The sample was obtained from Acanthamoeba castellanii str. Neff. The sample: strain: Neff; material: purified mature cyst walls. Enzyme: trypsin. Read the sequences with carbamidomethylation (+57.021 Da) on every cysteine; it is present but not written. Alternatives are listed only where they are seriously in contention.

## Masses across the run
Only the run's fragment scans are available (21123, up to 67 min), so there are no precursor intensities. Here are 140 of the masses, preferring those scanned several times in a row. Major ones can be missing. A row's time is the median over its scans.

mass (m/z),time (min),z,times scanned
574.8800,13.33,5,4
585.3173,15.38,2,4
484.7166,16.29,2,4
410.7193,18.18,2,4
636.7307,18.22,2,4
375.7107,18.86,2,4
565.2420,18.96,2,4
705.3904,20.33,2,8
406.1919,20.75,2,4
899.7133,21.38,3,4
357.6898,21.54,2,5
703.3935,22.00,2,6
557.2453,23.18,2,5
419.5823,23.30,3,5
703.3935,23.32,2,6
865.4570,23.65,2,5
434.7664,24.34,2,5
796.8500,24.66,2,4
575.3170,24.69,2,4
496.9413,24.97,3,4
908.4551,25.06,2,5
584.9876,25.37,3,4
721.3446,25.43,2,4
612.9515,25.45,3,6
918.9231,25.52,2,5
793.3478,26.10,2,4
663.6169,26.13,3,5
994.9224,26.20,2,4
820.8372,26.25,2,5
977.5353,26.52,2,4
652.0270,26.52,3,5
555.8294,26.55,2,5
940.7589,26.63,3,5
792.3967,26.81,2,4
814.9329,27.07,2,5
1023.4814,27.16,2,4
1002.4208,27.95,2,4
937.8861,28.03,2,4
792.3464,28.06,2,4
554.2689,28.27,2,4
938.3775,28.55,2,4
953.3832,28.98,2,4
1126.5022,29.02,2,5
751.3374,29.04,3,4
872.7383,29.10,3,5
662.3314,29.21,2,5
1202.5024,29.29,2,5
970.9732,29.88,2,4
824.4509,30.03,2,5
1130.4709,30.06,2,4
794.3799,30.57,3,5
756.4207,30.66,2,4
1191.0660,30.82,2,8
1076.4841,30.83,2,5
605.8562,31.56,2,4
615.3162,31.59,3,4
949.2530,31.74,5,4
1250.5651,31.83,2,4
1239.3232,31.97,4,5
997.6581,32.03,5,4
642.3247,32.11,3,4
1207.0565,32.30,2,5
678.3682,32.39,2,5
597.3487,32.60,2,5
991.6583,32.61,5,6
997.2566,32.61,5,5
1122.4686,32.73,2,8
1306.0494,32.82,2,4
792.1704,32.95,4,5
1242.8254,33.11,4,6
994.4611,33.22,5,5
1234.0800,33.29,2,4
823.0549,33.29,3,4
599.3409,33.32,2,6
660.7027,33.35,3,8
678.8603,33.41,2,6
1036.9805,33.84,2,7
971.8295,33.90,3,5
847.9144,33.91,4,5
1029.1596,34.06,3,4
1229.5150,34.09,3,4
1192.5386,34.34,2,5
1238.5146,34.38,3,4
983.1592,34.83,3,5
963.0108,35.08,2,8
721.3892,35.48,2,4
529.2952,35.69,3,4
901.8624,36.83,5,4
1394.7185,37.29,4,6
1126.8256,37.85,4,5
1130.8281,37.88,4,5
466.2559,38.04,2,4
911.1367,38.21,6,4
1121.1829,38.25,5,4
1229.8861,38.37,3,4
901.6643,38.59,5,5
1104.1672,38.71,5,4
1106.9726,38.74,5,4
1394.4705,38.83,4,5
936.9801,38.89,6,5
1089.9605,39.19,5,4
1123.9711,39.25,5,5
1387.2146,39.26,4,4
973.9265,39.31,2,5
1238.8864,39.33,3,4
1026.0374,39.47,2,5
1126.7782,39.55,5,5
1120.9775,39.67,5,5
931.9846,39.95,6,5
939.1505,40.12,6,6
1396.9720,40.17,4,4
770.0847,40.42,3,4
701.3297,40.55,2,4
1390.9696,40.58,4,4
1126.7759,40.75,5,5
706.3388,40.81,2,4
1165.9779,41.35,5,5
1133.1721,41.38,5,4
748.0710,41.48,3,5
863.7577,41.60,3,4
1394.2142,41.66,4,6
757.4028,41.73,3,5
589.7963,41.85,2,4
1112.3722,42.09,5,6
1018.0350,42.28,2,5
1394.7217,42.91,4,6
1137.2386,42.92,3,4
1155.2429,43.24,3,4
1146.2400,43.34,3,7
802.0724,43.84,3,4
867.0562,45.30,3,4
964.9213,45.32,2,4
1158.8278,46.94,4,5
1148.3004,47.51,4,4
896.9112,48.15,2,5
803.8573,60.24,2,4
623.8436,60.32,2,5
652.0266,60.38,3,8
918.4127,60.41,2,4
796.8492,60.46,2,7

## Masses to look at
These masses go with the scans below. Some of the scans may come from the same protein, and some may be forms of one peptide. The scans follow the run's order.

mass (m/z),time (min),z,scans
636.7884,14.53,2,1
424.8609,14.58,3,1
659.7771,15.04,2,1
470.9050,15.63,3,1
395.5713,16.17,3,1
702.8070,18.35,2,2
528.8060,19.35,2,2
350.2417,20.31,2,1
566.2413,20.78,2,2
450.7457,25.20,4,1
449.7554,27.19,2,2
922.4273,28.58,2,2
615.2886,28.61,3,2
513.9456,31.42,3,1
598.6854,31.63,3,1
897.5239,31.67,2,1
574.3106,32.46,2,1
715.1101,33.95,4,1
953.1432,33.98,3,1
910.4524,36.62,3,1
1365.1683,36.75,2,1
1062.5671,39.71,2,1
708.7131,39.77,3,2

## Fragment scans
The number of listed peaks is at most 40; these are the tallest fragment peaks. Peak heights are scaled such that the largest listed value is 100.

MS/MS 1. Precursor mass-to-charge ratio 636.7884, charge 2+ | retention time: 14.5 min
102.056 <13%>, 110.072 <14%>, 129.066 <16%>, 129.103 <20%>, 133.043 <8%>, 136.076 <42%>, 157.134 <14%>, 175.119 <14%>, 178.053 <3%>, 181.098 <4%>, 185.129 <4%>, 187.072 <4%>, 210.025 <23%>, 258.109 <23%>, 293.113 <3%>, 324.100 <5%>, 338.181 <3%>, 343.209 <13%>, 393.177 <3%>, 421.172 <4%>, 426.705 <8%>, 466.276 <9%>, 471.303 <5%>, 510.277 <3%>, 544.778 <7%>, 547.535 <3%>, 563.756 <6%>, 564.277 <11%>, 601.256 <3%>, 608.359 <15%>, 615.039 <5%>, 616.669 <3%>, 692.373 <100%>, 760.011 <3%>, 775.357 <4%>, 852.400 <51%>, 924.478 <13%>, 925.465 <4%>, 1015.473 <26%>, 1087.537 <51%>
Explained peaks: imm(E) = 102.056, b2 = 129.066, y1-H2O = 129.103, imm(C(cam)) = 133.043, imm(Y) = 136.076, int GE = 187.072, b3 = 258.109, int EY = 293.113, int YC = 324.100, y5-NH3(2+) = 338.181, a4 = 393.177, b4 = 421.172, y6(2+) = 426.705, y3 = 466.276, y8-H2O(2+) = 563.756, y5 = 692.373, y6 = 852.400, y7 = 1015.473
Proposed sequence: AGEYCPEYRK (confidence 0.99)
Protein: Uncharacterized protein (ACA1_374130, L8GJH8)

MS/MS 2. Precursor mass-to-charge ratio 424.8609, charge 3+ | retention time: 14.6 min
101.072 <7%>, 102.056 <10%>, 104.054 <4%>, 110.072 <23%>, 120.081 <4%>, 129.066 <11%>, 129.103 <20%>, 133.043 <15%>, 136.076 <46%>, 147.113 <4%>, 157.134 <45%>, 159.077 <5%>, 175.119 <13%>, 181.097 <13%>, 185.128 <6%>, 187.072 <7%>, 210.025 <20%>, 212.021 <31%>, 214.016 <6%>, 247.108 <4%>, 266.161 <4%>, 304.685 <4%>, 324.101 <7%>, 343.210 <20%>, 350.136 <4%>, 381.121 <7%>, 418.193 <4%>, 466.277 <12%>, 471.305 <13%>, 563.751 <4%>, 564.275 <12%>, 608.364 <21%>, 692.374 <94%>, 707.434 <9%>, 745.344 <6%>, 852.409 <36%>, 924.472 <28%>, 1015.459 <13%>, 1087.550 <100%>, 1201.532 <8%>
The same neutral mass as scan 1, in a different charge state and at about the same time. Recurring here: scan 1's b2, y3, y5, y6 and y7.
Explained peaks: a2 = 101.072, imm(E) = 102.056, b2 = 129.066, y1-H2O = 129.103, imm(C(cam)) = 133.043, imm(Y) = 136.076, y1 = 147.113, int GEY = 350.136, y6-NH3(2+) = 418.193, y3 = 466.277, y8-H2O(2+) = 563.751, y5 = 692.374, y6 = 852.409, y7 = 1015.459, y9 = 1201.532
Proposed sequence: AGEYCPEYRK (confidence 0.99)
Protein: Uncharacterized protein (ACA1_374130, L8GJH8)
Looks chimeric with: AIYGCVHKPAR (3+, m/z 424.56): y1 = 175.119, b2 = 185.128, y3 = 343.210, y4 = 471.305, y5 = 608.364, y6 = 707.434, y9 = 1087.550

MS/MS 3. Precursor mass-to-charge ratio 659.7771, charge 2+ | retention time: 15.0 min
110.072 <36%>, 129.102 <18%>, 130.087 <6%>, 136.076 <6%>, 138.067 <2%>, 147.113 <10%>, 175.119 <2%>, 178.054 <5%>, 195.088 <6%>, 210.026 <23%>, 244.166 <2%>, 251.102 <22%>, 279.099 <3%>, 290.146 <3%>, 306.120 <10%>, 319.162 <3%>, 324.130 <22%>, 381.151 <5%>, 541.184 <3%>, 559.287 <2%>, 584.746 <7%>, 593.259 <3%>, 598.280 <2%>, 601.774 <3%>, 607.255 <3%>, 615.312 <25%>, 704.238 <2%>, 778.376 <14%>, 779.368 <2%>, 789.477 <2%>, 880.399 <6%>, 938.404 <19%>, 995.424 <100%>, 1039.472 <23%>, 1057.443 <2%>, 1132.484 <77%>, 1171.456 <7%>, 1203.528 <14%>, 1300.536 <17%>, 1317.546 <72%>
Explained peaks: imm(H) = 110.072, imm(Y) = 136.076, int HG = 195.088, y2 = 290.146, b3-H2O = 306.120, b3 = 324.130, b4 = 381.151, b5 = 541.184, b10-NH3(2+) = 584.746, b10(2+) = 593.259, y5-NH3 = 598.280, y5 = 615.312, y6 = 778.376, y7 = 938.404, y8 = 995.424, y9 = 1132.484, y10 = 1203.528
Proposed sequence: DAHGCYPVERD (confidence 0.99)
Protein: Uncharacterized protein (ACA1_374130, L8GJH8)

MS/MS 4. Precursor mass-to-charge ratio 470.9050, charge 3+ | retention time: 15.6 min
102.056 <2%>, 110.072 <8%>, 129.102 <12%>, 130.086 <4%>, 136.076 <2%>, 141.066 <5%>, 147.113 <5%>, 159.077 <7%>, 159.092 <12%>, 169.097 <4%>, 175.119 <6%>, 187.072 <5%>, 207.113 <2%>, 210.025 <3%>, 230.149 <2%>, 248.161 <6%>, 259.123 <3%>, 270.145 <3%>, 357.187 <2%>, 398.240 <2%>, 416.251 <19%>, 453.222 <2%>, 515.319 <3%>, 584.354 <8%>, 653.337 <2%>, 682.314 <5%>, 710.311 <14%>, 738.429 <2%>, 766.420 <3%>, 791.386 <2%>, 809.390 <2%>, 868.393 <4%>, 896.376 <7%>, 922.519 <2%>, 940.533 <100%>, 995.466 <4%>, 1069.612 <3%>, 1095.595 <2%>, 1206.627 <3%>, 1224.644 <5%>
Explained peaks: imm(E) = 102.056, imm(H) = 110.072, y1-H2O = 129.102, y1-NH3 = 130.086, y1 = 147.113, a2 = 159.077, imm(W) = 159.092, b2 = 187.072, y2-H2O = 230.149, y2 = 248.161, int PAT = 270.145, y4-H2O = 398.240, y4 = 416.251, y5 = 515.319, a6 = 682.314, b6 = 710.311, b8 = 995.466, y9 = 1095.595, y10-H2O = 1206.627, y10 = 1224.644
Proposed sequence: GEEKEHWVPATK (confidence 0.99)
Protein: Small ribosomal subunit protein uS5 (ACA1_048210, L8GFS4)

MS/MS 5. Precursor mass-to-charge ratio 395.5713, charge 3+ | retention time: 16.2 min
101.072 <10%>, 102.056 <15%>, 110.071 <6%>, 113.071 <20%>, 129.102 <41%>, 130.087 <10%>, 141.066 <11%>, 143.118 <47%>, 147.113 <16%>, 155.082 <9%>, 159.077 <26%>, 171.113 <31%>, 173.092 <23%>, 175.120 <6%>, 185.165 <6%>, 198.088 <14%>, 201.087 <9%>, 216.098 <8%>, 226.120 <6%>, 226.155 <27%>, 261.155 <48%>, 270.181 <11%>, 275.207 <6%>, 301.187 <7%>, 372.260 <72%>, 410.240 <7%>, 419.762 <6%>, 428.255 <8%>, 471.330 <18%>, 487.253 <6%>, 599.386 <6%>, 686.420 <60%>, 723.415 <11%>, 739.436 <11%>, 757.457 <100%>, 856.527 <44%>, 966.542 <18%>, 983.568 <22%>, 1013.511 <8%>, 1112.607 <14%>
Explained peaks: imm(Q) = 101.072, y1-H2O = 129.102, y1-NH3 = 130.087, b2-H2O = 141.066, int GL-CO = 143.118, y1 = 147.113, b2 = 159.077, int GL = 171.113, b3-H2O = 198.088, b3 = 216.098, int PK = 226.155, int GLV = 270.181, y2 = 275.207, y3 = 372.260, b5-H2O = 410.240, y8-H2O(2+) = 419.762, b5 = 428.255, y4 = 471.330, y5 = 599.386, y6 = 686.420, y7 = 757.457, y8 = 856.527
Proposed sequence: GTGLVASQVPKK (confidence 0.99)
Protein: Small ribosomal subunit protein uS5 (ACA1_048210, L8GFS4)

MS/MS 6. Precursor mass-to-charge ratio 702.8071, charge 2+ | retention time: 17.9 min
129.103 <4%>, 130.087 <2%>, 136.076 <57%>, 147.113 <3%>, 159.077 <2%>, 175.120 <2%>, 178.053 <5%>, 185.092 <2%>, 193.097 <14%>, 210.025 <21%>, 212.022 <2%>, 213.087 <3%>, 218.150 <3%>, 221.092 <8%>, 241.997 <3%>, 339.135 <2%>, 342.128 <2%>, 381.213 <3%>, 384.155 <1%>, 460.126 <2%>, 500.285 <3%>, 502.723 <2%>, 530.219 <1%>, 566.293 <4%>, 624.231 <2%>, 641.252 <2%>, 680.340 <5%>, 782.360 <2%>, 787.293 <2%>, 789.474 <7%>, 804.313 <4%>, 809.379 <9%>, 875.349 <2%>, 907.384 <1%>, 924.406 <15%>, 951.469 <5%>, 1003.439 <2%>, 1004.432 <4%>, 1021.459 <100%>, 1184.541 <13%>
Explained peaks: y1-H2O = 129.103, y1-NH3 = 130.087, imm(Y) = 136.076, y1 = 147.113, int PD-CO = 185.092, a2 = 193.097, int PD = 213.087, y2 = 218.150, b2 = 221.092, int PDE = 342.128, y3 = 381.213, b3 = 384.155, y9-NH3(2+) = 502.723, y5 = 566.293, int PDENGQ = 641.252, y6 = 680.340, y7 = 809.379, y8-NH3 = 907.384, y8 = 924.406, y9-H2O = 1003.439, y9-NH3 = 1004.432, y9 = 1021.459
Proposed sequence: GYYPDENGQYAK (confidence 0.99)
Protein: Uncharacterized protein (ACA1_374130, L8GJH8)

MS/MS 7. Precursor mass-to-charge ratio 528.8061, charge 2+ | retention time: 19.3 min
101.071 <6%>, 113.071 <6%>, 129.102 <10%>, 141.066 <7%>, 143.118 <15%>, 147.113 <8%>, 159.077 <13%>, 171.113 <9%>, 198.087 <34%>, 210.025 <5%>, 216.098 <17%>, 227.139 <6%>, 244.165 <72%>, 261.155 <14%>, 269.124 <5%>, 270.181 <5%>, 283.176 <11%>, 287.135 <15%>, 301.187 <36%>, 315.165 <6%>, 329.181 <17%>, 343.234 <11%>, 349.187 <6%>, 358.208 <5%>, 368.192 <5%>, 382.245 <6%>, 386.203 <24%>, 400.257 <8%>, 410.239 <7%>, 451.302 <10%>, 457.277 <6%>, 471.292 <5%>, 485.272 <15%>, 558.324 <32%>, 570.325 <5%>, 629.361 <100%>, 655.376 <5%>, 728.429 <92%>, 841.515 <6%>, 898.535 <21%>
Compared with scan 5, this peptide measures about 128.09 Da lighter. The peaks in common include that scan's b2, b3 and y1. Shifted by that mass: scan 5's y3 to 244.165 (y2 here), y4 to 343.234 (y3 here), y5 to 471.292 (y4 here), y6 to 558.324 (y5 here), y7 to 629.361 (y6 here).
Explained peaks: imm(Q) = 101.071, y1-H2O = 129.102, b2-H2O = 141.066, int GL-CO = 143.118, y1 = 147.113, b2 = 159.077, int GL = 171.113, b3-H2O = 198.087, b3 = 216.098, y2-NH3 = 227.139, y2 = 244.165, int ASQ-H2O = 269.124, int GLV = 270.181, int ASQ = 287.135, a4 = 301.187, int SQV = 315.165, b4 = 329.181, y3 = 343.234, int VASQ = 386.203, b5-H2O = 410.239, y4 = 471.292, y5 = 558.324, y6 = 629.361, y7 = 728.429, y8 = 841.515, y9 = 898.535
Proposed sequence: GTGLVASQVPK (confidence 0.99)
Protein: Small ribosomal subunit protein uS5 (ACA1_048210, L8GFS4)

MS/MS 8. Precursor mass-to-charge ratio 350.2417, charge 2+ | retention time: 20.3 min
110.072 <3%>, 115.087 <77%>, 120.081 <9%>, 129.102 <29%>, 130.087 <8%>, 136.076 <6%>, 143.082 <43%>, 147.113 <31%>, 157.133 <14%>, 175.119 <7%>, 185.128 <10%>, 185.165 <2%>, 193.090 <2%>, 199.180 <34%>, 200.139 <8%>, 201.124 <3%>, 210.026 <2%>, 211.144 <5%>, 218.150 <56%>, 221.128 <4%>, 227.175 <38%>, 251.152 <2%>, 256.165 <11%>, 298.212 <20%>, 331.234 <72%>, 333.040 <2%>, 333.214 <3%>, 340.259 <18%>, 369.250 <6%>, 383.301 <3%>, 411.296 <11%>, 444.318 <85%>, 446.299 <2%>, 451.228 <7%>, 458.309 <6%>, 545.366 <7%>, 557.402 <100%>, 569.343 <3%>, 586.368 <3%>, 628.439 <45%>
Explained peaks: a2 = 115.087, y1-H2O = 129.102, y1-NH3 = 130.087, b2 = 143.082, y1 = 147.113, int AI-CO = 157.133, int AI = 185.128, int II-CO = 199.180, y2-H2O = 200.139, y2-NH3 = 201.124, y2 = 218.150, int II = 227.175, b3 = 256.165, int AII = 298.212, y3 = 331.234, int IIL = 340.259, b4 = 369.250, int AIIL = 411.296, y4 = 444.318, y5 = 557.402, y6 = 628.439
Proposed sequence: AAIILAK (confidence 0.99)
Protein: Small ribosomal subunit protein uS5 (ACA1_048210, L8GFS4)

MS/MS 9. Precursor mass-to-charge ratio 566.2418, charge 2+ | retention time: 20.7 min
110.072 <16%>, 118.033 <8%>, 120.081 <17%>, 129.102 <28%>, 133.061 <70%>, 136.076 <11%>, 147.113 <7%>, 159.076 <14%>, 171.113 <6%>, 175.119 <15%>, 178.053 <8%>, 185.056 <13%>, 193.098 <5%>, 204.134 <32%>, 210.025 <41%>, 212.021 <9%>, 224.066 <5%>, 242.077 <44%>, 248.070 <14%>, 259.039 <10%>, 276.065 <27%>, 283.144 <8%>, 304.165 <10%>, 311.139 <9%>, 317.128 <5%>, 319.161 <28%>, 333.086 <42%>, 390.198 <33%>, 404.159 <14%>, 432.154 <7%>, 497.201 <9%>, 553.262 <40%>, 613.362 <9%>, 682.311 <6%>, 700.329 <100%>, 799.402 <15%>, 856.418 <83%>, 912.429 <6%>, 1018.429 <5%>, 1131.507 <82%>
Explained peaks: imm(F) = 120.081, y1-H2O = 129.102, imm(Y) = 136.076, y1 = 147.113, y2 = 204.134, a2 = 248.070, b2 = 276.065, int FY-CO = 283.144, int GVF = 304.165, int FY = 311.139, int CGV = 317.128, y3 = 319.161, b3 = 333.086, y4 = 390.198, a4 = 404.159, b4 = 432.154, int FYAD = 497.201, y5 = 553.262, y6 = 700.329, y7 = 799.402, y8 = 856.418
Proposed sequence: DCGVFYADGK (confidence 0.99)
Protein: Uncharacterized protein (ACA1_374130, L8GJH8)

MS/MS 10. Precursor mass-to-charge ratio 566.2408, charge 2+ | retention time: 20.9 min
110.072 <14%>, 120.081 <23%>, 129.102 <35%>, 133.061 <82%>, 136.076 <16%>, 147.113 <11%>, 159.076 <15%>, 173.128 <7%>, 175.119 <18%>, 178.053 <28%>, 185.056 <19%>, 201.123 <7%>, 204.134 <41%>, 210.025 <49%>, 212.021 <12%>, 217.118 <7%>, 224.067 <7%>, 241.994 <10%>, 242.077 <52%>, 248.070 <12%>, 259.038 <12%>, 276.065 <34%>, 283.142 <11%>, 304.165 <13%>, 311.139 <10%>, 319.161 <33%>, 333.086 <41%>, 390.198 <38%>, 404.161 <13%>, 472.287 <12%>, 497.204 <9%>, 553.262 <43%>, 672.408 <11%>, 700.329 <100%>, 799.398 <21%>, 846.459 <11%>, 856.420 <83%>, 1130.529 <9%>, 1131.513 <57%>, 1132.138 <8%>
The same precursor as scan 9 and at about the same time. Recurring here: that scan's y1, y2, y3, y4, y5, y6, y7 and y8.
Explained peaks: imm(F) = 120.081, y1-H2O = 129.102, imm(Y) = 136.076, y1 = 147.113, y2 = 204.134, a2 = 248.070, b2 = 276.065, int FY-CO = 283.142, int GVF = 304.165, int FY = 311.139, y3 = 319.161, b3 = 333.086, y4 = 390.198, int FYAD = 497.204, y5 = 553.262, y6 = 700.329, y7 = 799.398, y8 = 856.420
Proposed sequence: DCGVFYADGK (confidence 0.99)
Protein: Uncharacterized protein (ACA1_374130, L8GJH8)

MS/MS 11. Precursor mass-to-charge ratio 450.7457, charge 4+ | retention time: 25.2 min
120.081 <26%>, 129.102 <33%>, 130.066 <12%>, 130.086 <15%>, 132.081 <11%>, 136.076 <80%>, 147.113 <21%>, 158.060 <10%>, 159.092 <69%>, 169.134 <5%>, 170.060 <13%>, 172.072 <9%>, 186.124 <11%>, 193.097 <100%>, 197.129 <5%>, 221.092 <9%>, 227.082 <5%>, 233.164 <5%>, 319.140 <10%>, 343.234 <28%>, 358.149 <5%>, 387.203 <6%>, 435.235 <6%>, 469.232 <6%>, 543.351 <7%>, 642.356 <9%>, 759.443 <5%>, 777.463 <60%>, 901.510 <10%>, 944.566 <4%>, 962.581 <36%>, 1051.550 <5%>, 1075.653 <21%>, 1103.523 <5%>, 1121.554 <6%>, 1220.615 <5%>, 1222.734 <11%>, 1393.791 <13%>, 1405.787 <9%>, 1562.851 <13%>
Explained peaks: imm(F) = 120.081, y1-H2O = 129.102, y1-NH3 = 130.086, imm(Y) = 136.076, y1 = 147.113, imm(W) = 159.092, int VP-CO = 169.134, int GN = 172.072, int GK = 186.124, a2 = 193.097, int VP = 197.129, b2 = 221.092, int GNF = 319.140, y3 = 343.234, int WGN = 358.149, int PHTV = 435.235, y5 = 543.351, y7 = 777.463, y9-H2O = 944.566, y9 = 962.581, y10 = 1075.653, b10-NH3 = 1103.523, y11 = 1222.734, y13 = 1393.791, y14-NH3 = 1562.851
Proposed sequence: GYWGNFIGKPHTVPVK (confidence 0.99)
Protein: Small ribosomal subunit protein uS5 (ACA1_048210, L8GFS4)

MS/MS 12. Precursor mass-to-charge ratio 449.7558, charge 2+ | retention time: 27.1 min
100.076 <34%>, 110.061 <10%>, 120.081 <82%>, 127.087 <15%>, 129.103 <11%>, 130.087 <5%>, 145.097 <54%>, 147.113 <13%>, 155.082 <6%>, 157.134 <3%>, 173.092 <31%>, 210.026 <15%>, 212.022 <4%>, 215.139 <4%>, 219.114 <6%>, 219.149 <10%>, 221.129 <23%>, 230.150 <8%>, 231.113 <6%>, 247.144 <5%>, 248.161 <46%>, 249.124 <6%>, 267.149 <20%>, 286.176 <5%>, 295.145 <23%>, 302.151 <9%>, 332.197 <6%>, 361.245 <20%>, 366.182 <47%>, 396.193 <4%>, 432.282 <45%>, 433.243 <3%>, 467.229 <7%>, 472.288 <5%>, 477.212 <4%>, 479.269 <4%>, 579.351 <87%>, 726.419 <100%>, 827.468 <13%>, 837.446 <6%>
Explained peaks: imm(F) = 120.081, y1-H2O = 129.103, y1-NH3 = 130.087, a2 = 145.097, y1 = 147.113, b2-H2O = 155.082, b2 = 173.092, int IT = 215.139, int FA = 219.114, int TF-CO = 221.129, y2-H2O = 230.150, int TF-H2O = 231.113, y2 = 248.161, int TF = 249.124, int FF-CO = 267.149, int AIT = 286.176, int FF = 295.145, b3-H2O = 302.151, int FAI = 332.197, y3 = 361.245, int FFA = 366.182, int TFF = 396.193, y4 = 432.282, int FAIT = 433.243, b4 = 467.229, int FFAI = 479.269, y5 = 579.351, y6 = 726.419, y7 = 827.468
Proposed sequence: ATFFAITK (confidence 0.99)
Protein: Small ribosomal subunit protein uS5 (ACA1_048210, L8GFS4)

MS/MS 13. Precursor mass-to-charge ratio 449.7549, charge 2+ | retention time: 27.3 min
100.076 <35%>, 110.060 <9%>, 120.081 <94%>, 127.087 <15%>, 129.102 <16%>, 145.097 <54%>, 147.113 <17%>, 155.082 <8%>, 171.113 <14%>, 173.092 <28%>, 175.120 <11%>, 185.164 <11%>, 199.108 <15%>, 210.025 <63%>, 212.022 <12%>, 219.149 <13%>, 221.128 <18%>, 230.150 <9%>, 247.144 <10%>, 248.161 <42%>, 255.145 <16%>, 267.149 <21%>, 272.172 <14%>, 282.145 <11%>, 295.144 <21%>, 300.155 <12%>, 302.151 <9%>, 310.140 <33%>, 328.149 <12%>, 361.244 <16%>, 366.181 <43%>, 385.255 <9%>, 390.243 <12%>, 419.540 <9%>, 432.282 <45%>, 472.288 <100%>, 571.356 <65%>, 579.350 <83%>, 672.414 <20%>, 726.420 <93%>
Same precursor as scan 12 and at about the same time. Recurring here: scan 12's b2, y1, y2, y3, y4, y5 and y6.
Explained peaks: imm(F) = 120.081, y1-H2O = 129.102, a2 = 145.097, y1 = 147.113, b2-H2O = 155.082, b2 = 173.092, y2-H2O = 230.150, y2 = 248.161, int FF-CO = 267.149, int FF = 295.144, b3-H2O = 302.151, y3 = 361.244, int FFA = 366.181, y4 = 432.282, y5 = 579.350, y6 = 726.420
Proposed sequence: ATFFAITK (confidence 0.99)
Protein: Small ribosomal subunit protein uS5 (ACA1_048210, L8GFS4)

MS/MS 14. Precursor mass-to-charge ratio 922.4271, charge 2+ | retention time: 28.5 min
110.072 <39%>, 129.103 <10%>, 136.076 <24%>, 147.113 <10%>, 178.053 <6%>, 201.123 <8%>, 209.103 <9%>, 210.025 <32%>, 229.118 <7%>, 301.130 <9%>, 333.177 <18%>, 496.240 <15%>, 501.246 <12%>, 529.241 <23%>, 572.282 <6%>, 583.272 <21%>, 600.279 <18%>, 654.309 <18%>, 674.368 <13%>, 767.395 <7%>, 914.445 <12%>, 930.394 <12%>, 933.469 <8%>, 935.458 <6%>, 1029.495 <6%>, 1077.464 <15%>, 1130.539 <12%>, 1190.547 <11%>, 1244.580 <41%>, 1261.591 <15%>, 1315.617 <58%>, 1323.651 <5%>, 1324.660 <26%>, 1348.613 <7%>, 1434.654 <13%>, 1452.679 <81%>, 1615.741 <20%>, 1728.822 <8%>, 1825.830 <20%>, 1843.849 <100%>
Explained peaks: imm(H) = 110.072, y1-H2O = 129.103, imm(Y) = 136.076, y1 = 147.113, a2 = 201.123, int HA = 209.103, b2 = 229.118, int YH = 301.130, y3 = 333.177, y4 = 496.240, a4 = 501.246, b4 = 529.241, a5 = 572.282, y5 = 583.272, b5 = 600.279, y6 = 654.309, y7 = 767.395, b8 = 930.394, y9 = 1029.495, b9 = 1077.464, y10 = 1130.539, b10 = 1190.547, y11 = 1244.580, b11 = 1261.591, y12 = 1315.617, b12 = 1348.613, y13-H2O = 1434.654, y13 = 1452.679, y14 = 1615.741, y15 = 1728.822, precursor = 1843.849
Proposed sequence: DLYHANTDFLASYGEK (confidence 0.99)
Protein: Small ribosomal subunit protein uS5 (ACA1_048210, L8GFS4)

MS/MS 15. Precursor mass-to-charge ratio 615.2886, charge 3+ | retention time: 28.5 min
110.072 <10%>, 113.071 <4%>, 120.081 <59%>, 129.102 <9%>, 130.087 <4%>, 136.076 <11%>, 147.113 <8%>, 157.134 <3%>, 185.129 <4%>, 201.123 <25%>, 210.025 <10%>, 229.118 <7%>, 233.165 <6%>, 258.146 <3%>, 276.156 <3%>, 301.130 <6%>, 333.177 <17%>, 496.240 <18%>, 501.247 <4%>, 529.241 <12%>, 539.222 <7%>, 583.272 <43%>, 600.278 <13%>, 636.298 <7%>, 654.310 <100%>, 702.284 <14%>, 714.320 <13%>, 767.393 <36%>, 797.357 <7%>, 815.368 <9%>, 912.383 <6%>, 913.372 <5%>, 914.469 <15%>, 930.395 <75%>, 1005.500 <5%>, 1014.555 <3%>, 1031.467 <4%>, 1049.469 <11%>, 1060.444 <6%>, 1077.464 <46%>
The same neutral mass as scan 14, at another charge and at about the same time. Recurring here: scan 14's b8, b9, y1, y3, y4, y5, y6 and y7.
Explained peaks: imm(H) = 110.072, imm(F) = 120.081, y1-H2O = 129.102, y1-NH3 = 130.087, imm(Y) = 136.076, y1 = 147.113, int LA-CO = 157.134, int LA = 185.129, a2 = 201.123, b2 = 229.118, y2-H2O = 258.146, y2 = 276.156, int YH = 301.130, y3 = 333.177, y4 = 496.240, a4 = 501.247, b4 = 529.241, y5 = 583.272, b5 = 600.278, y6-H2O = 636.298, y6 = 654.310, b6 = 714.320, y7 = 767.393, b7-H2O = 797.357, b7 = 815.368, b8-H2O = 912.383, b8-NH3 = 913.372, y8 = 914.469, b8 = 930.395, a9 = 1049.469, b9-NH3 = 1060.444, b9 = 1077.464
Proposed sequence: DLYHANTDFLASYGEK (confidence 0.99)
Protein: Small ribosomal subunit protein uS5 (ACA1_048210, L8GFS4)

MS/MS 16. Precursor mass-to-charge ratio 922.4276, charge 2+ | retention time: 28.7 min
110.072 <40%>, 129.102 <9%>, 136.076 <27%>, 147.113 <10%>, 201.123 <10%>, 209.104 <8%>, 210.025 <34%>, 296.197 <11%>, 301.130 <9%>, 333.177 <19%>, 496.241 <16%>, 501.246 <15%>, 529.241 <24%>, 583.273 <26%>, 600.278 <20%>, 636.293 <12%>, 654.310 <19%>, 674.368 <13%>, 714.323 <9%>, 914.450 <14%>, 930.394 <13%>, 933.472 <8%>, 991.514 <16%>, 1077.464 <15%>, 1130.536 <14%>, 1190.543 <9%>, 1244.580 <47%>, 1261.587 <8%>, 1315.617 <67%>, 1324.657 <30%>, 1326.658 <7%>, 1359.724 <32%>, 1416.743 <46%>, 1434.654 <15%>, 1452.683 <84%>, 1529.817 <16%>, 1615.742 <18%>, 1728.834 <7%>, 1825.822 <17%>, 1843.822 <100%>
Same precursor as scan 14 and at about the same time. Shared peaks include scan 14's y5, y6, y10, y11, y12, y13, y14 and y15.
Explained peaks: imm(H) = 110.072, y1-H2O = 129.102, imm(Y) = 136.076, y1 = 147.113, a2 = 201.123, int HA = 209.104, int YH = 301.130, y3 = 333.177, y4 = 496.241, a4 = 501.246, b4 = 529.241, y5 = 583.273, b5 = 600.278, y6-H2O = 636.293, y6 = 654.310, b6 = 714.323, b8 = 930.394, b9 = 1077.464, y10 = 1130.536, b10 = 1190.543, y11 = 1244.580, b11 = 1261.587, y12 = 1315.617, y13-H2O = 1434.654, y13 = 1452.683, y14 = 1615.742, y15 = 1728.834
Proposed sequence: DLYHANTDFLASYGEK (confidence 0.99)
Protein: Small ribosomal subunit protein uS5 (ACA1_048210, L8GFS4)

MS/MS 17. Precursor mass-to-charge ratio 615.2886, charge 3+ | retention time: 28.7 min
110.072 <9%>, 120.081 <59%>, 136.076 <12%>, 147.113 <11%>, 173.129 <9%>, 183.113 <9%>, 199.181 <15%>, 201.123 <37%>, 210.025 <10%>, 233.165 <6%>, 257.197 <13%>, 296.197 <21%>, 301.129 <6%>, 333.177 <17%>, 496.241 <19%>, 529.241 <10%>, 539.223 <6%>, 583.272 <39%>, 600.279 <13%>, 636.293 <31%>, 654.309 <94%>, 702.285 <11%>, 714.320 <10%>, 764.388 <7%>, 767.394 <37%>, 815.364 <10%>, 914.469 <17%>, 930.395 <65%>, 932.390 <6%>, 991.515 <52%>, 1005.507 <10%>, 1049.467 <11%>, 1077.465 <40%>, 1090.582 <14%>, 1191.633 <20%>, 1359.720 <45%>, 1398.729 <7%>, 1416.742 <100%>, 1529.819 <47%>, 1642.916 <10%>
Same precursor as scan 15 and at about the same time. Shared peaks include that scan's b9, y1, y3, y4, y5, y6, y7 and y8.
Explained peaks: imm(H) = 110.072, imm(F) = 120.081, imm(Y) = 136.076, y1 = 147.113, a2 = 201.123, int YH = 301.129, y3 = 333.177, y4 = 496.241, b4 = 529.241, y5 = 583.272, b5 = 600.279, y6-H2O = 636.293, y6 = 654.309, b6 = 714.320, y7 = 767.394, b7 = 815.364, y8 = 914.469, b8 = 930.395, a9 = 1049.467, b9 = 1077.465
Proposed sequence: DLYHANTDFLASYGEK (confidence 0.99)
Protein: Small ribosomal subunit protein uS5 (ACA1_048210, L8GFS4)

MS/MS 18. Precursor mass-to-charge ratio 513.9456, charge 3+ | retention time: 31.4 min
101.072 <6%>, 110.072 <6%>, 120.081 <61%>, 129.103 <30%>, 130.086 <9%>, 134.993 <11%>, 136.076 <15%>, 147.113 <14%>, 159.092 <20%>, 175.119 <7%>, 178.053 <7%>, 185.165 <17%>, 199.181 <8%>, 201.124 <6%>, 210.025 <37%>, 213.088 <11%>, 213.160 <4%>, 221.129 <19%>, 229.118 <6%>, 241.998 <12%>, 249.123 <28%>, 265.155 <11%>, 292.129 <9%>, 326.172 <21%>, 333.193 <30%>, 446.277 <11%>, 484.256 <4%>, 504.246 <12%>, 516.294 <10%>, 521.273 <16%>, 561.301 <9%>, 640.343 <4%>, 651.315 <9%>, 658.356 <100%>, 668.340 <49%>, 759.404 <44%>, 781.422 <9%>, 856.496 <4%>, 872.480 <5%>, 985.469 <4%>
Explained peaks: imm(Q) = 101.072, imm(F) = 120.081, y1-H2O = 129.103, y1-NH3 = 130.086, imm(Y) = 136.076, y1 = 147.113, imm(W) = 159.092, int DL-CO = 201.124, int PD = 213.088, int DL = 229.118, int YQ = 292.129, int PDL = 326.172, y2 = 333.193, y3 = 446.277, b4-NH3 = 504.246, b4 = 521.273, y4 = 561.301, y5-H2O = 640.343, b5-NH3 = 651.315, y5 = 658.356, b5 = 668.340, y6 = 759.404, b6 = 781.422, y7 = 872.480
Proposed sequence: KTYQFLTPDLWK (confidence 0.99)
Protein: Small ribosomal subunit protein uS5 (ACA1_048210, L8GFS4)

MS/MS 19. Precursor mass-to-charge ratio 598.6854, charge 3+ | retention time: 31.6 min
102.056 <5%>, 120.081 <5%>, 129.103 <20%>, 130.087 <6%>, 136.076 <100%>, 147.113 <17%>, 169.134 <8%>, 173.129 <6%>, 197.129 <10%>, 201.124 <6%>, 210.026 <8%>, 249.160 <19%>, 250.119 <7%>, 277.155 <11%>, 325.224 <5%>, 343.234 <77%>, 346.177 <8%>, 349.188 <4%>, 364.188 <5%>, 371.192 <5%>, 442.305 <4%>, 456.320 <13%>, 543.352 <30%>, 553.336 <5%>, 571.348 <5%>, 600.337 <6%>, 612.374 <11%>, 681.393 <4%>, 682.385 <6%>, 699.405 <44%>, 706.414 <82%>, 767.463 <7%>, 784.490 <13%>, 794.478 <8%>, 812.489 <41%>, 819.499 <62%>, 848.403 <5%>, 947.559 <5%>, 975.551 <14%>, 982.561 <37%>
Explained peaks: imm(E) = 102.056, y1-H2O = 129.103, y1-NH3 = 130.087, imm(Y) = 136.076, y1 = 147.113, int PV-CO = 169.134, a2 = 173.129, int PV = 197.129, b2 = 201.124, int IY-CO = 249.160, int IY = 277.155, y3-H2O = 325.224, y3 = 343.234, int LYS-H2O = 346.177, int LYS = 364.188, int LEQ = 371.192, b4 = 442.305, y4 = 456.320, y5 = 543.352, b5-H2O = 553.336, b5 = 571.348, b6-H2O = 681.393, b6-NH3 = 682.385, b6 = 699.405, y6 = 706.414, a7 = 784.490, b7-H2O = 794.478, b7 = 812.489, y7 = 819.499, a8 = 947.559, b8 = 975.551, y8 = 982.561
Proposed sequence: VTKLEQIYLYSLPVK (confidence 0.99)
Protein: Small ribosomal subunit protein uS5 (ACA1_048210, L8GFS4)

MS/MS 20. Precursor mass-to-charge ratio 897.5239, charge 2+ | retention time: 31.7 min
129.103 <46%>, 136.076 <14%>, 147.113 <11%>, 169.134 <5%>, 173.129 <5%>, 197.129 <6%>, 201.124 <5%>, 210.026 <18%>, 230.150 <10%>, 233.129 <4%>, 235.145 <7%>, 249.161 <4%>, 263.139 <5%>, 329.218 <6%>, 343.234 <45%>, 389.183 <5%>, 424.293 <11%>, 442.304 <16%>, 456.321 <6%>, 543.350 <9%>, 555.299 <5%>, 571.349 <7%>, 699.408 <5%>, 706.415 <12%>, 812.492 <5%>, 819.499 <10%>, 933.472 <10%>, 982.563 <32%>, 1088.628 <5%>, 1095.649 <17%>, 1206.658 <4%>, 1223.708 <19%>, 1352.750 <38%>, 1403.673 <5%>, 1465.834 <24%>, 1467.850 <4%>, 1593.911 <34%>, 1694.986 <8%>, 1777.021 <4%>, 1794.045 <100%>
The same neutral mass as scan 19, in a different charge state and at about the same time. Shared peaks include that scan's b7, y1, y3, y4, y5, y6, y7 and y8.
Explained peaks: y1-H2O = 129.103, imm(Y) = 136.076, y1 = 147.113, int PV-CO = 169.134, a2 = 173.129, int PV = 197.129, b2 = 201.124, int TK = 230.150, b3 = 329.218, y3 = 343.234, b4-H2O = 424.293, b4 = 442.304, y4 = 456.321, y5 = 543.350, b5 = 571.349, b6 = 699.408, y6 = 706.415, b7 = 812.492, y7 = 819.499, y8 = 982.563, b9 = 1088.628, y9 = 1095.649, y10 = 1223.708, y11 = 1352.750, y12 = 1465.834, y14 = 1694.986, precursor = 1794.045
Proposed sequence: VTKLEQIYLYSLPVK (confidence 0.99)
Protein: Small ribosomal subunit protein uS5 (ACA1_048210, L8GFS4)

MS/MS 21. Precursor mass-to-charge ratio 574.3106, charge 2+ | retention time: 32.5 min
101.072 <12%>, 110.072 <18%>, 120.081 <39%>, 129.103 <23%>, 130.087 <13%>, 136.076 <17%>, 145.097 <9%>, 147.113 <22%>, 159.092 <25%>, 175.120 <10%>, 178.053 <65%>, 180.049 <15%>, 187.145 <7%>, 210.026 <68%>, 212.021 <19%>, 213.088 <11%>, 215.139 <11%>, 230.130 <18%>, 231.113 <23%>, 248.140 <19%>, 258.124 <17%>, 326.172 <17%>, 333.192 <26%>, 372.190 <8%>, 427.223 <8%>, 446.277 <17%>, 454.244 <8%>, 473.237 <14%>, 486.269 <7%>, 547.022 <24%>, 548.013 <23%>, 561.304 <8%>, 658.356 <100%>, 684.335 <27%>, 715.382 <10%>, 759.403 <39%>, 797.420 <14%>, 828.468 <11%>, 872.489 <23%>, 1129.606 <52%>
Against scan 18, this peptide measures about 392.21 Da lighter. Recurring here: scan 18's y1, y2, y3, y4, y5, y6 and y7.
Explained peaks: a1 = 101.072, imm(F) = 120.081, y1-H2O = 129.103, y1-NH3 = 130.087, y1 = 147.113, imm(W) = 159.092, int LT-CO = 187.145, int PD = 213.088, int LT = 215.139, a2 = 248.140, b2-H2O = 258.124, int PDL = 326.172, y2 = 333.192, b3-NH3 = 372.190, y3 = 446.277, b4-NH3 = 473.237, y4 = 561.304, y5 = 658.356, b6-H2O = 684.335, y6 = 759.403, b7-H2O = 797.420, y7 = 872.489
Proposed sequence: QFLTPDLWK (confidence 0.99)
Protein: Small ribosomal subunit protein uS5 (ACA1_048210, L8GFS4)

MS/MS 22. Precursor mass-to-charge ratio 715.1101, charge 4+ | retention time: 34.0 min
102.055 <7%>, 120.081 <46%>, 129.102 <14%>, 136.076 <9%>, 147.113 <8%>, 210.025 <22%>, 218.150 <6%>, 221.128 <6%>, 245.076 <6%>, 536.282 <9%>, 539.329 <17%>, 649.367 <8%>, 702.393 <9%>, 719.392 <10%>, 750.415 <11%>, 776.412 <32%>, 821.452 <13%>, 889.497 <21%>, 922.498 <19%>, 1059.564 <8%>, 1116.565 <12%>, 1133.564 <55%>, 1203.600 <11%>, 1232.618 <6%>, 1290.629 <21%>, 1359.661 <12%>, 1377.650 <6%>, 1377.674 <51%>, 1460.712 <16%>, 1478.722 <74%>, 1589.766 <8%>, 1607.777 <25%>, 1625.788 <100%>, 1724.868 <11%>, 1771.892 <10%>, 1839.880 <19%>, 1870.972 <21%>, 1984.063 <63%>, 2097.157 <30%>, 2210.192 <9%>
Explained peaks: imm(E) = 102.055, imm(F) = 120.081, y1-H2O = 129.102, y1 = 147.113, y2 = 218.150, int ED = 245.076, y5 = 536.282, y6 = 649.367, b6 = 719.392, y7 = 750.415, b7 = 776.412, y8 = 821.452, b8 = 889.497, y9 = 922.498, y10 = 1059.564, b10 = 1133.564, y12 = 1203.600, y13 = 1290.629, y14-H2O = 1359.661, y14 = 1377.674, y15-H2O = 1460.712, y15 = 1478.722, y16-H2O = 1607.777, y16 = 1625.788, y17 = 1724.868, y18 = 1839.880
Proposed sequence: KMLQFAGIEDVFTSSSGHTATLGNFAK (confidence 0.99)
Protein: Small ribosomal subunit protein uS5 (ACA1_048210, L8GFS4)

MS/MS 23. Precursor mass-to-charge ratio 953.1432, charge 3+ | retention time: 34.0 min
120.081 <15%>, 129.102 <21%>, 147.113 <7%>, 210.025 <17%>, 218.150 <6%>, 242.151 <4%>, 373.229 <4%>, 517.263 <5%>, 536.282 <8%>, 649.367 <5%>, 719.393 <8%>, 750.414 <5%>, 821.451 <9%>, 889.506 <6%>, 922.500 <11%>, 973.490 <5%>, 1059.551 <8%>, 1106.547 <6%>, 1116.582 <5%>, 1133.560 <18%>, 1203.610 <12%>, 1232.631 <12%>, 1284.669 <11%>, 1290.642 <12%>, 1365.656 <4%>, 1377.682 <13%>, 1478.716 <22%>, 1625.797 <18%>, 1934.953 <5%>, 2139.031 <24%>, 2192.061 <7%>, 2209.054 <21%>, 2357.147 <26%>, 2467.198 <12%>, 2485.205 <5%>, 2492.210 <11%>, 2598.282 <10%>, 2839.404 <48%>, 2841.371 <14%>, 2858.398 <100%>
Same neutral mass as scan 22, at another charge and at about the same time. The peaks in common include that scan's y8, y9, y10, y12, y13, y14, y15 and y16.
Explained peaks: imm(F) = 120.081, y1-H2O = 129.102, y1 = 147.113, y2 = 218.150, int LQ = 242.151, b3 = 373.229, y5 = 536.282, y6 = 649.367, b6 = 719.393, y7 = 750.414, y8 = 821.451, b8 = 889.506, y9 = 922.500, y10 = 1059.551, y11 = 1116.582, b10 = 1133.560, y12 = 1203.610, b11 = 1232.631, y13 = 1290.642, y14 = 1377.682, y15 = 1478.716, y16 = 1625.797, y21 = 2139.031, b21-NH3 = 2192.061, b21 = 2209.054, y23 = 2357.147, y24-H2O = 2467.198, y24 = 2485.205, y25 = 2598.282
Proposed sequence: KMLQFAGIEDVFTSSSGHTATLGNFAK (confidence 0.99)
Protein: Small ribosomal subunit protein uS5 (ACA1_048210, L8GFS4)

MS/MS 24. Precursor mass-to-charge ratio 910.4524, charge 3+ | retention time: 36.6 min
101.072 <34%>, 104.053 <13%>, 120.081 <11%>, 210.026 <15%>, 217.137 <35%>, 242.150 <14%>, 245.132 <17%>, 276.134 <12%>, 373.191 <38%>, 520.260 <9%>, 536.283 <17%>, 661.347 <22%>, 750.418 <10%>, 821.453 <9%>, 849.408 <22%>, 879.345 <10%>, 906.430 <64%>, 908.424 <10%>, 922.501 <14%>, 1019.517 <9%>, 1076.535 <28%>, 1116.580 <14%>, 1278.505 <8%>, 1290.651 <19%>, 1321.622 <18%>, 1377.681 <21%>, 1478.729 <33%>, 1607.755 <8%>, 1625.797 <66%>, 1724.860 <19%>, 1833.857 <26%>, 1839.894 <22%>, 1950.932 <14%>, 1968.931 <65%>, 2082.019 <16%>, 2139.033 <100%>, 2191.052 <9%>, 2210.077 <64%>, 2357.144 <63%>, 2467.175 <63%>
Relative to scan 23, the neutral mass is about 128.07 Da lighter. The peaks in common include that scan's y9, y11, y13, y14, y15, y16, y21 and y23.
Explained peaks: imm(Q) = 101.072, imm(M) = 104.053, imm(F) = 120.081, a2 = 217.137, int LQ = 242.150, b2 = 245.132, int QF = 276.134, b3 = 373.191, b4 = 520.260, y5 = 536.283, y7 = 750.418, y8 = 821.453, y9 = 922.501, y11 = 1116.580, y13 = 1290.651, y14 = 1377.681, y15 = 1478.729, y16 = 1625.797, y17 = 1724.860, y18 = 1839.894, y19-H2O = 1950.932, y19 = 1968.931, y20 = 2082.019, y21 = 2139.033, y22 = 2210.077, y23 = 2357.144, y24-H2O = 2467.175
Proposed sequence: MLQFAGIEDVFTSSSGHTATLGNFAK (confidence 0.90)
Protein: Small ribosomal subunit protein uS5 (ACA1_048210, L8GFS4)

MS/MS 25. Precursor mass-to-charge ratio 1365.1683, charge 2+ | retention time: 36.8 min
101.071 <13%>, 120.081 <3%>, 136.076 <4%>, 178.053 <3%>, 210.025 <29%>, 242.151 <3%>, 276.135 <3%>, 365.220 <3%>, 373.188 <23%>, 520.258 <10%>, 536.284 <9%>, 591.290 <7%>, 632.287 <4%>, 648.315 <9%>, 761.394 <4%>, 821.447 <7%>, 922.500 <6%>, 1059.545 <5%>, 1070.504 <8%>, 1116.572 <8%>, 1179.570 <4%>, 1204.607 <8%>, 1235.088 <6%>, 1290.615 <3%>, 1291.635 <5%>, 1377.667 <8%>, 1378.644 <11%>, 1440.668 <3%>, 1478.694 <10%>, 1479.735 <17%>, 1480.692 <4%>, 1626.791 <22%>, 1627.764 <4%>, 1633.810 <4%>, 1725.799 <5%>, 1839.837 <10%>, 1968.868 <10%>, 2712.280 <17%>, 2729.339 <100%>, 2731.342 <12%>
Same neutral mass as scan 24, in a different charge state and at about the same time. The peaks in common include that scan's b3, b4, y5, y8, y9, y11 and y14.
Explained peaks: imm(Q) = 101.071, imm(F) = 120.081, int AGI = 242.151, int FAG = 276.135, y3 = 365.220, b3 = 373.188, b4 = 520.258, y5 = 536.284, b5 = 591.290, b6 = 648.315, b7 = 761.394, y8 = 821.447, y9 = 922.500, y10 = 1059.545, y11 = 1116.572, y25-H2O(2+) = 1290.615, y14 = 1377.667, y15 = 1478.694
Proposed sequence: MLQFAGIEDVFTSSSGHTATLGNFAK (confidence 0.90)
Protein: Small ribosomal subunit protein uS5 (ACA1_048210, L8GFS4)

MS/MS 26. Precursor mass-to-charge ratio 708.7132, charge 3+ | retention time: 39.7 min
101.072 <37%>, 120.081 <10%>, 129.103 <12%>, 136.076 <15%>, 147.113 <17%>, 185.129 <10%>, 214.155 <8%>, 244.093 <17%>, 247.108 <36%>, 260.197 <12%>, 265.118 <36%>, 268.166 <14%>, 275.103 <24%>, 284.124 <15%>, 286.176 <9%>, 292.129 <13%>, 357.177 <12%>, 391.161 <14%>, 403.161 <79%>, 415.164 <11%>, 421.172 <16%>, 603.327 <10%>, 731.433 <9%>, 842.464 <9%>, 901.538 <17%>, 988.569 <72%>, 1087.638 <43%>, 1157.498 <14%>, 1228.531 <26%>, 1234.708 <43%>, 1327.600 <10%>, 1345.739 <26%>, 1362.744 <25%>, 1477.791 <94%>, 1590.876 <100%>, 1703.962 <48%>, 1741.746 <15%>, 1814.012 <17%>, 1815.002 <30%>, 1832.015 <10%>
Explained peaks: imm(Q) = 101.072, imm(F) = 120.081, y1-H2O = 129.103, imm(Y) = 136.076, y1 = 147.113, int DQ = 244.093, y2 = 260.197, a2 = 265.118, b2-H2O = 275.103, int YQ = 292.129, int IDQ = 357.177, int DQF = 391.161, b3-H2O = 403.161, b3 = 421.172, y6 = 731.433, y8 = 901.538, y9 = 988.569, y10 = 1087.638, y11 = 1234.708, y12-NH3 = 1345.739, y13 = 1477.791, y14 = 1590.876, y15 = 1703.962, y16-H2O = 1814.012, y16-NH3 = 1815.002, y16 = 1832.015
Proposed sequence: EYQIIDQFVSGLKDEVLK (confidence 0.99)
Protein: Small ribosomal subunit protein uS5 (ACA1_048210, L8GFS4)

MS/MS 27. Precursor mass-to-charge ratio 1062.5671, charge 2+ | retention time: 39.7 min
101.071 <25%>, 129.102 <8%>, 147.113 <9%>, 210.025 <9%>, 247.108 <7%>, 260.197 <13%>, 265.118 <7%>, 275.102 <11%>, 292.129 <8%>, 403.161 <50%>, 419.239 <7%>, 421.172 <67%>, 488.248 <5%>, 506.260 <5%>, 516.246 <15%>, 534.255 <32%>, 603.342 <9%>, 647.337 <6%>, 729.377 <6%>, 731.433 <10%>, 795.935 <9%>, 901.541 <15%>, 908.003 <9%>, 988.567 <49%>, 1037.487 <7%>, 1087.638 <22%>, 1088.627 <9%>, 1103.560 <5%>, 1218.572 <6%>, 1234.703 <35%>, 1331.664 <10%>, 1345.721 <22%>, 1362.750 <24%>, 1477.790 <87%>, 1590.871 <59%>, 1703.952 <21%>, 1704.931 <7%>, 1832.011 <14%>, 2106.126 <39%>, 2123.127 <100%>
The same neutral mass as scan 26, at another charge and at about the same time. Recurring here: scan 26's y8, y9, y10, y11, y13, y14, y15 and y16.
Explained peaks: imm(Q) = 101.071, y1-H2O = 129.102, y1 = 147.113, y2 = 260.197, a2 = 265.118, b2-H2O = 275.102, int YQ = 292.129, b3-H2O = 403.161, b3 = 421.172, a4 = 506.260, b4-H2O = 516.246, b4 = 534.255, y5 = 603.342, b5 = 647.337, y6 = 731.433, y14(2+) = 795.935, y8 = 901.541, y16-NH3(2+) = 908.003, y9 = 988.567, b8 = 1037.487, y10 = 1087.638, y11 = 1234.703, y12-NH3 = 1345.721, y12 = 1362.750, y13 = 1477.790, y14 = 1590.871, y15 = 1703.952, y16 = 1832.011
Proposed sequence: EYQIIDQFVSGLKDEVLK (confidence 0.99)
Protein: Small ribosomal subunit protein uS5 (ACA1_048210, L8GFS4)

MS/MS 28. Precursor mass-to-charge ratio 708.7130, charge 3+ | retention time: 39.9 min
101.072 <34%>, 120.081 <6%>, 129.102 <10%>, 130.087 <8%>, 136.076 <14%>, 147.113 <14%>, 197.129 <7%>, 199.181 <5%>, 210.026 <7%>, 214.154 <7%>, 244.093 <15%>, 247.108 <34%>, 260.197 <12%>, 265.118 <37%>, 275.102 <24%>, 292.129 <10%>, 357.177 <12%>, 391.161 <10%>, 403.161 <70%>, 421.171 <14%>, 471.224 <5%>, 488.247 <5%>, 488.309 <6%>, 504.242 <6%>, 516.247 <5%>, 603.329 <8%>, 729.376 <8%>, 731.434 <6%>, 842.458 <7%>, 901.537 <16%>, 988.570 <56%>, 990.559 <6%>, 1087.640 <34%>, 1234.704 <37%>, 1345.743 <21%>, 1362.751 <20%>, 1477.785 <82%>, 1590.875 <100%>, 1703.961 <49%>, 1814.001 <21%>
Same precursor as scan 26 and at about the same time. Shared peaks include that scan's y6, y8, y9, y10, y11, y13, y14 and y15.
Explained peaks: imm(Q) = 101.072, imm(F) = 120.081, y1-H2O = 129.102, y1-NH3 = 130.087, imm(Y) = 136.076, y1 = 147.113, int DQ = 244.093, y2 = 260.197, a2 = 265.118, b2-H2O = 275.102, int YQ = 292.129, int IDQ = 357.177, int DQF = 391.161, b3-H2O = 403.161, b3 = 421.171, y4 = 488.309, int IDQF = 504.242, b4-H2O = 516.247, y6 = 731.434, y8 = 901.537, y9 = 988.570, y10 = 1087.640, y11 = 1234.704, y12-NH3 = 1345.743, y13 = 1477.785, y14 = 1590.875, y15 = 1703.961, y16-H2O = 1814.001
Proposed sequence: EYQIIDQFVSGLKDEVLK (confidence 0.99)
Protein: Small ribosomal subunit protein uS5 (ACA1_048210, L8GFS4)

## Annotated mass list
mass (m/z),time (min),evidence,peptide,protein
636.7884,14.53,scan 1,AGEYCPEYRK,Uncharacterized protein (L8GJH8)
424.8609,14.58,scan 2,AGEYCPEYRK,Uncharacterized protein (L8GJH8)
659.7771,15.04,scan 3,DAHGCYPVERD,Uncharacterized protein (L8GJH8)
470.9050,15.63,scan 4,GEEKEHWVPATK,Small ribosomal subunit protein uS5 (L8GFS4)
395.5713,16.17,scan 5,GTGLVASQVPKK,Small ribosomal subunit protein uS5 (L8GFS4)
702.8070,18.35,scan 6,GYYPDENGQYAK,Uncharacterized protein (L8GJH8)
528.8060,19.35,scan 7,GTGLVASQVPK,Small ribosomal subunit protein uS5 (L8GFS4)
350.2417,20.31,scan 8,AAIILAK,Small ribosomal subunit protein uS5 (L8GFS4)
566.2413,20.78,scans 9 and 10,DCGVFYADGK,Uncharacterized protein (L8GJH8)
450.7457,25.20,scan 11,GYWGNFIGKPHTVPVK,Small ribosomal subunit protein uS5 (L8GFS4)
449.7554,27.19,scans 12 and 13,ATFFAITK,Small ribosomal subunit protein uS5 (L8GFS4)
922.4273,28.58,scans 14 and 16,DLYHANTDFLASYGEK,Small ribosomal subunit protein uS5 (L8GFS4)
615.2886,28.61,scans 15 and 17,DLYHANTDFLASYGEK,Small ribosomal subunit protein uS5 (L8GFS4)
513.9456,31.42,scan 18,KTYQFLTPDLWK,Small ribosomal subunit protein uS5 (L8GFS4)
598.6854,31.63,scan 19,VTKLEQIYLYSLPVK,Small ribosomal subunit protein uS5 (L8GFS4)
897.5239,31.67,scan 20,VTKLEQIYLYSLPVK,Small ribosomal subunit protein uS5 (L8GFS4)
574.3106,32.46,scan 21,QFLTPDLWK,Small ribosomal subunit protein uS5 (L8GFS4)
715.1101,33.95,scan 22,KMLQFAGIEDVFTSSSGHTATLGNFAK,Small ribosomal subunit protein uS5 (L8GFS4)
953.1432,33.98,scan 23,KMLQFAGIEDVFTSSSGHTATLGNFAK,Small ribosomal subunit protein uS5 (L8GFS4)
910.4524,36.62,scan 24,MLQFAGIEDVFTSSSGHTATLGNFAK,Small ribosomal subunit protein uS5 (L8GFS4)
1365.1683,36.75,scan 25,MLQFAGIEDVFTSSSGHTATLGNFAK,Small ribosomal subunit protein uS5 (L8GFS4)
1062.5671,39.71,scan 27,EYQIIDQFVSGLKDEVLK,Small ribosomal subunit protein uS5 (L8GFS4)
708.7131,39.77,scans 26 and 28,EYQIIDQFVSGLKDEVLK,Small ribosomal subunit protein uS5 (L8GFS4)

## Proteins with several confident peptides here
- Scans 1, 2, 3, 6, 9 and 10: 4 peptides of Uncharacterized protein (ACA1_374130, L8GJH8). These scans cover residues 406-447 of its 459 residues.
- Scans 4, 5, 7, 8, 11, 12, 13, 14, 15, 16, 17, 18, 19, 20, 21, 22, 23, 24, 25, 26, 27 and 28: 13 peptides of Small ribosomal subunit protein uS5 (ACA1_048210, L8GFS4). These scans cover residues 10-21, 31-63, 108-114, 123-138, 156-212 and 219-234 of its 247 residues.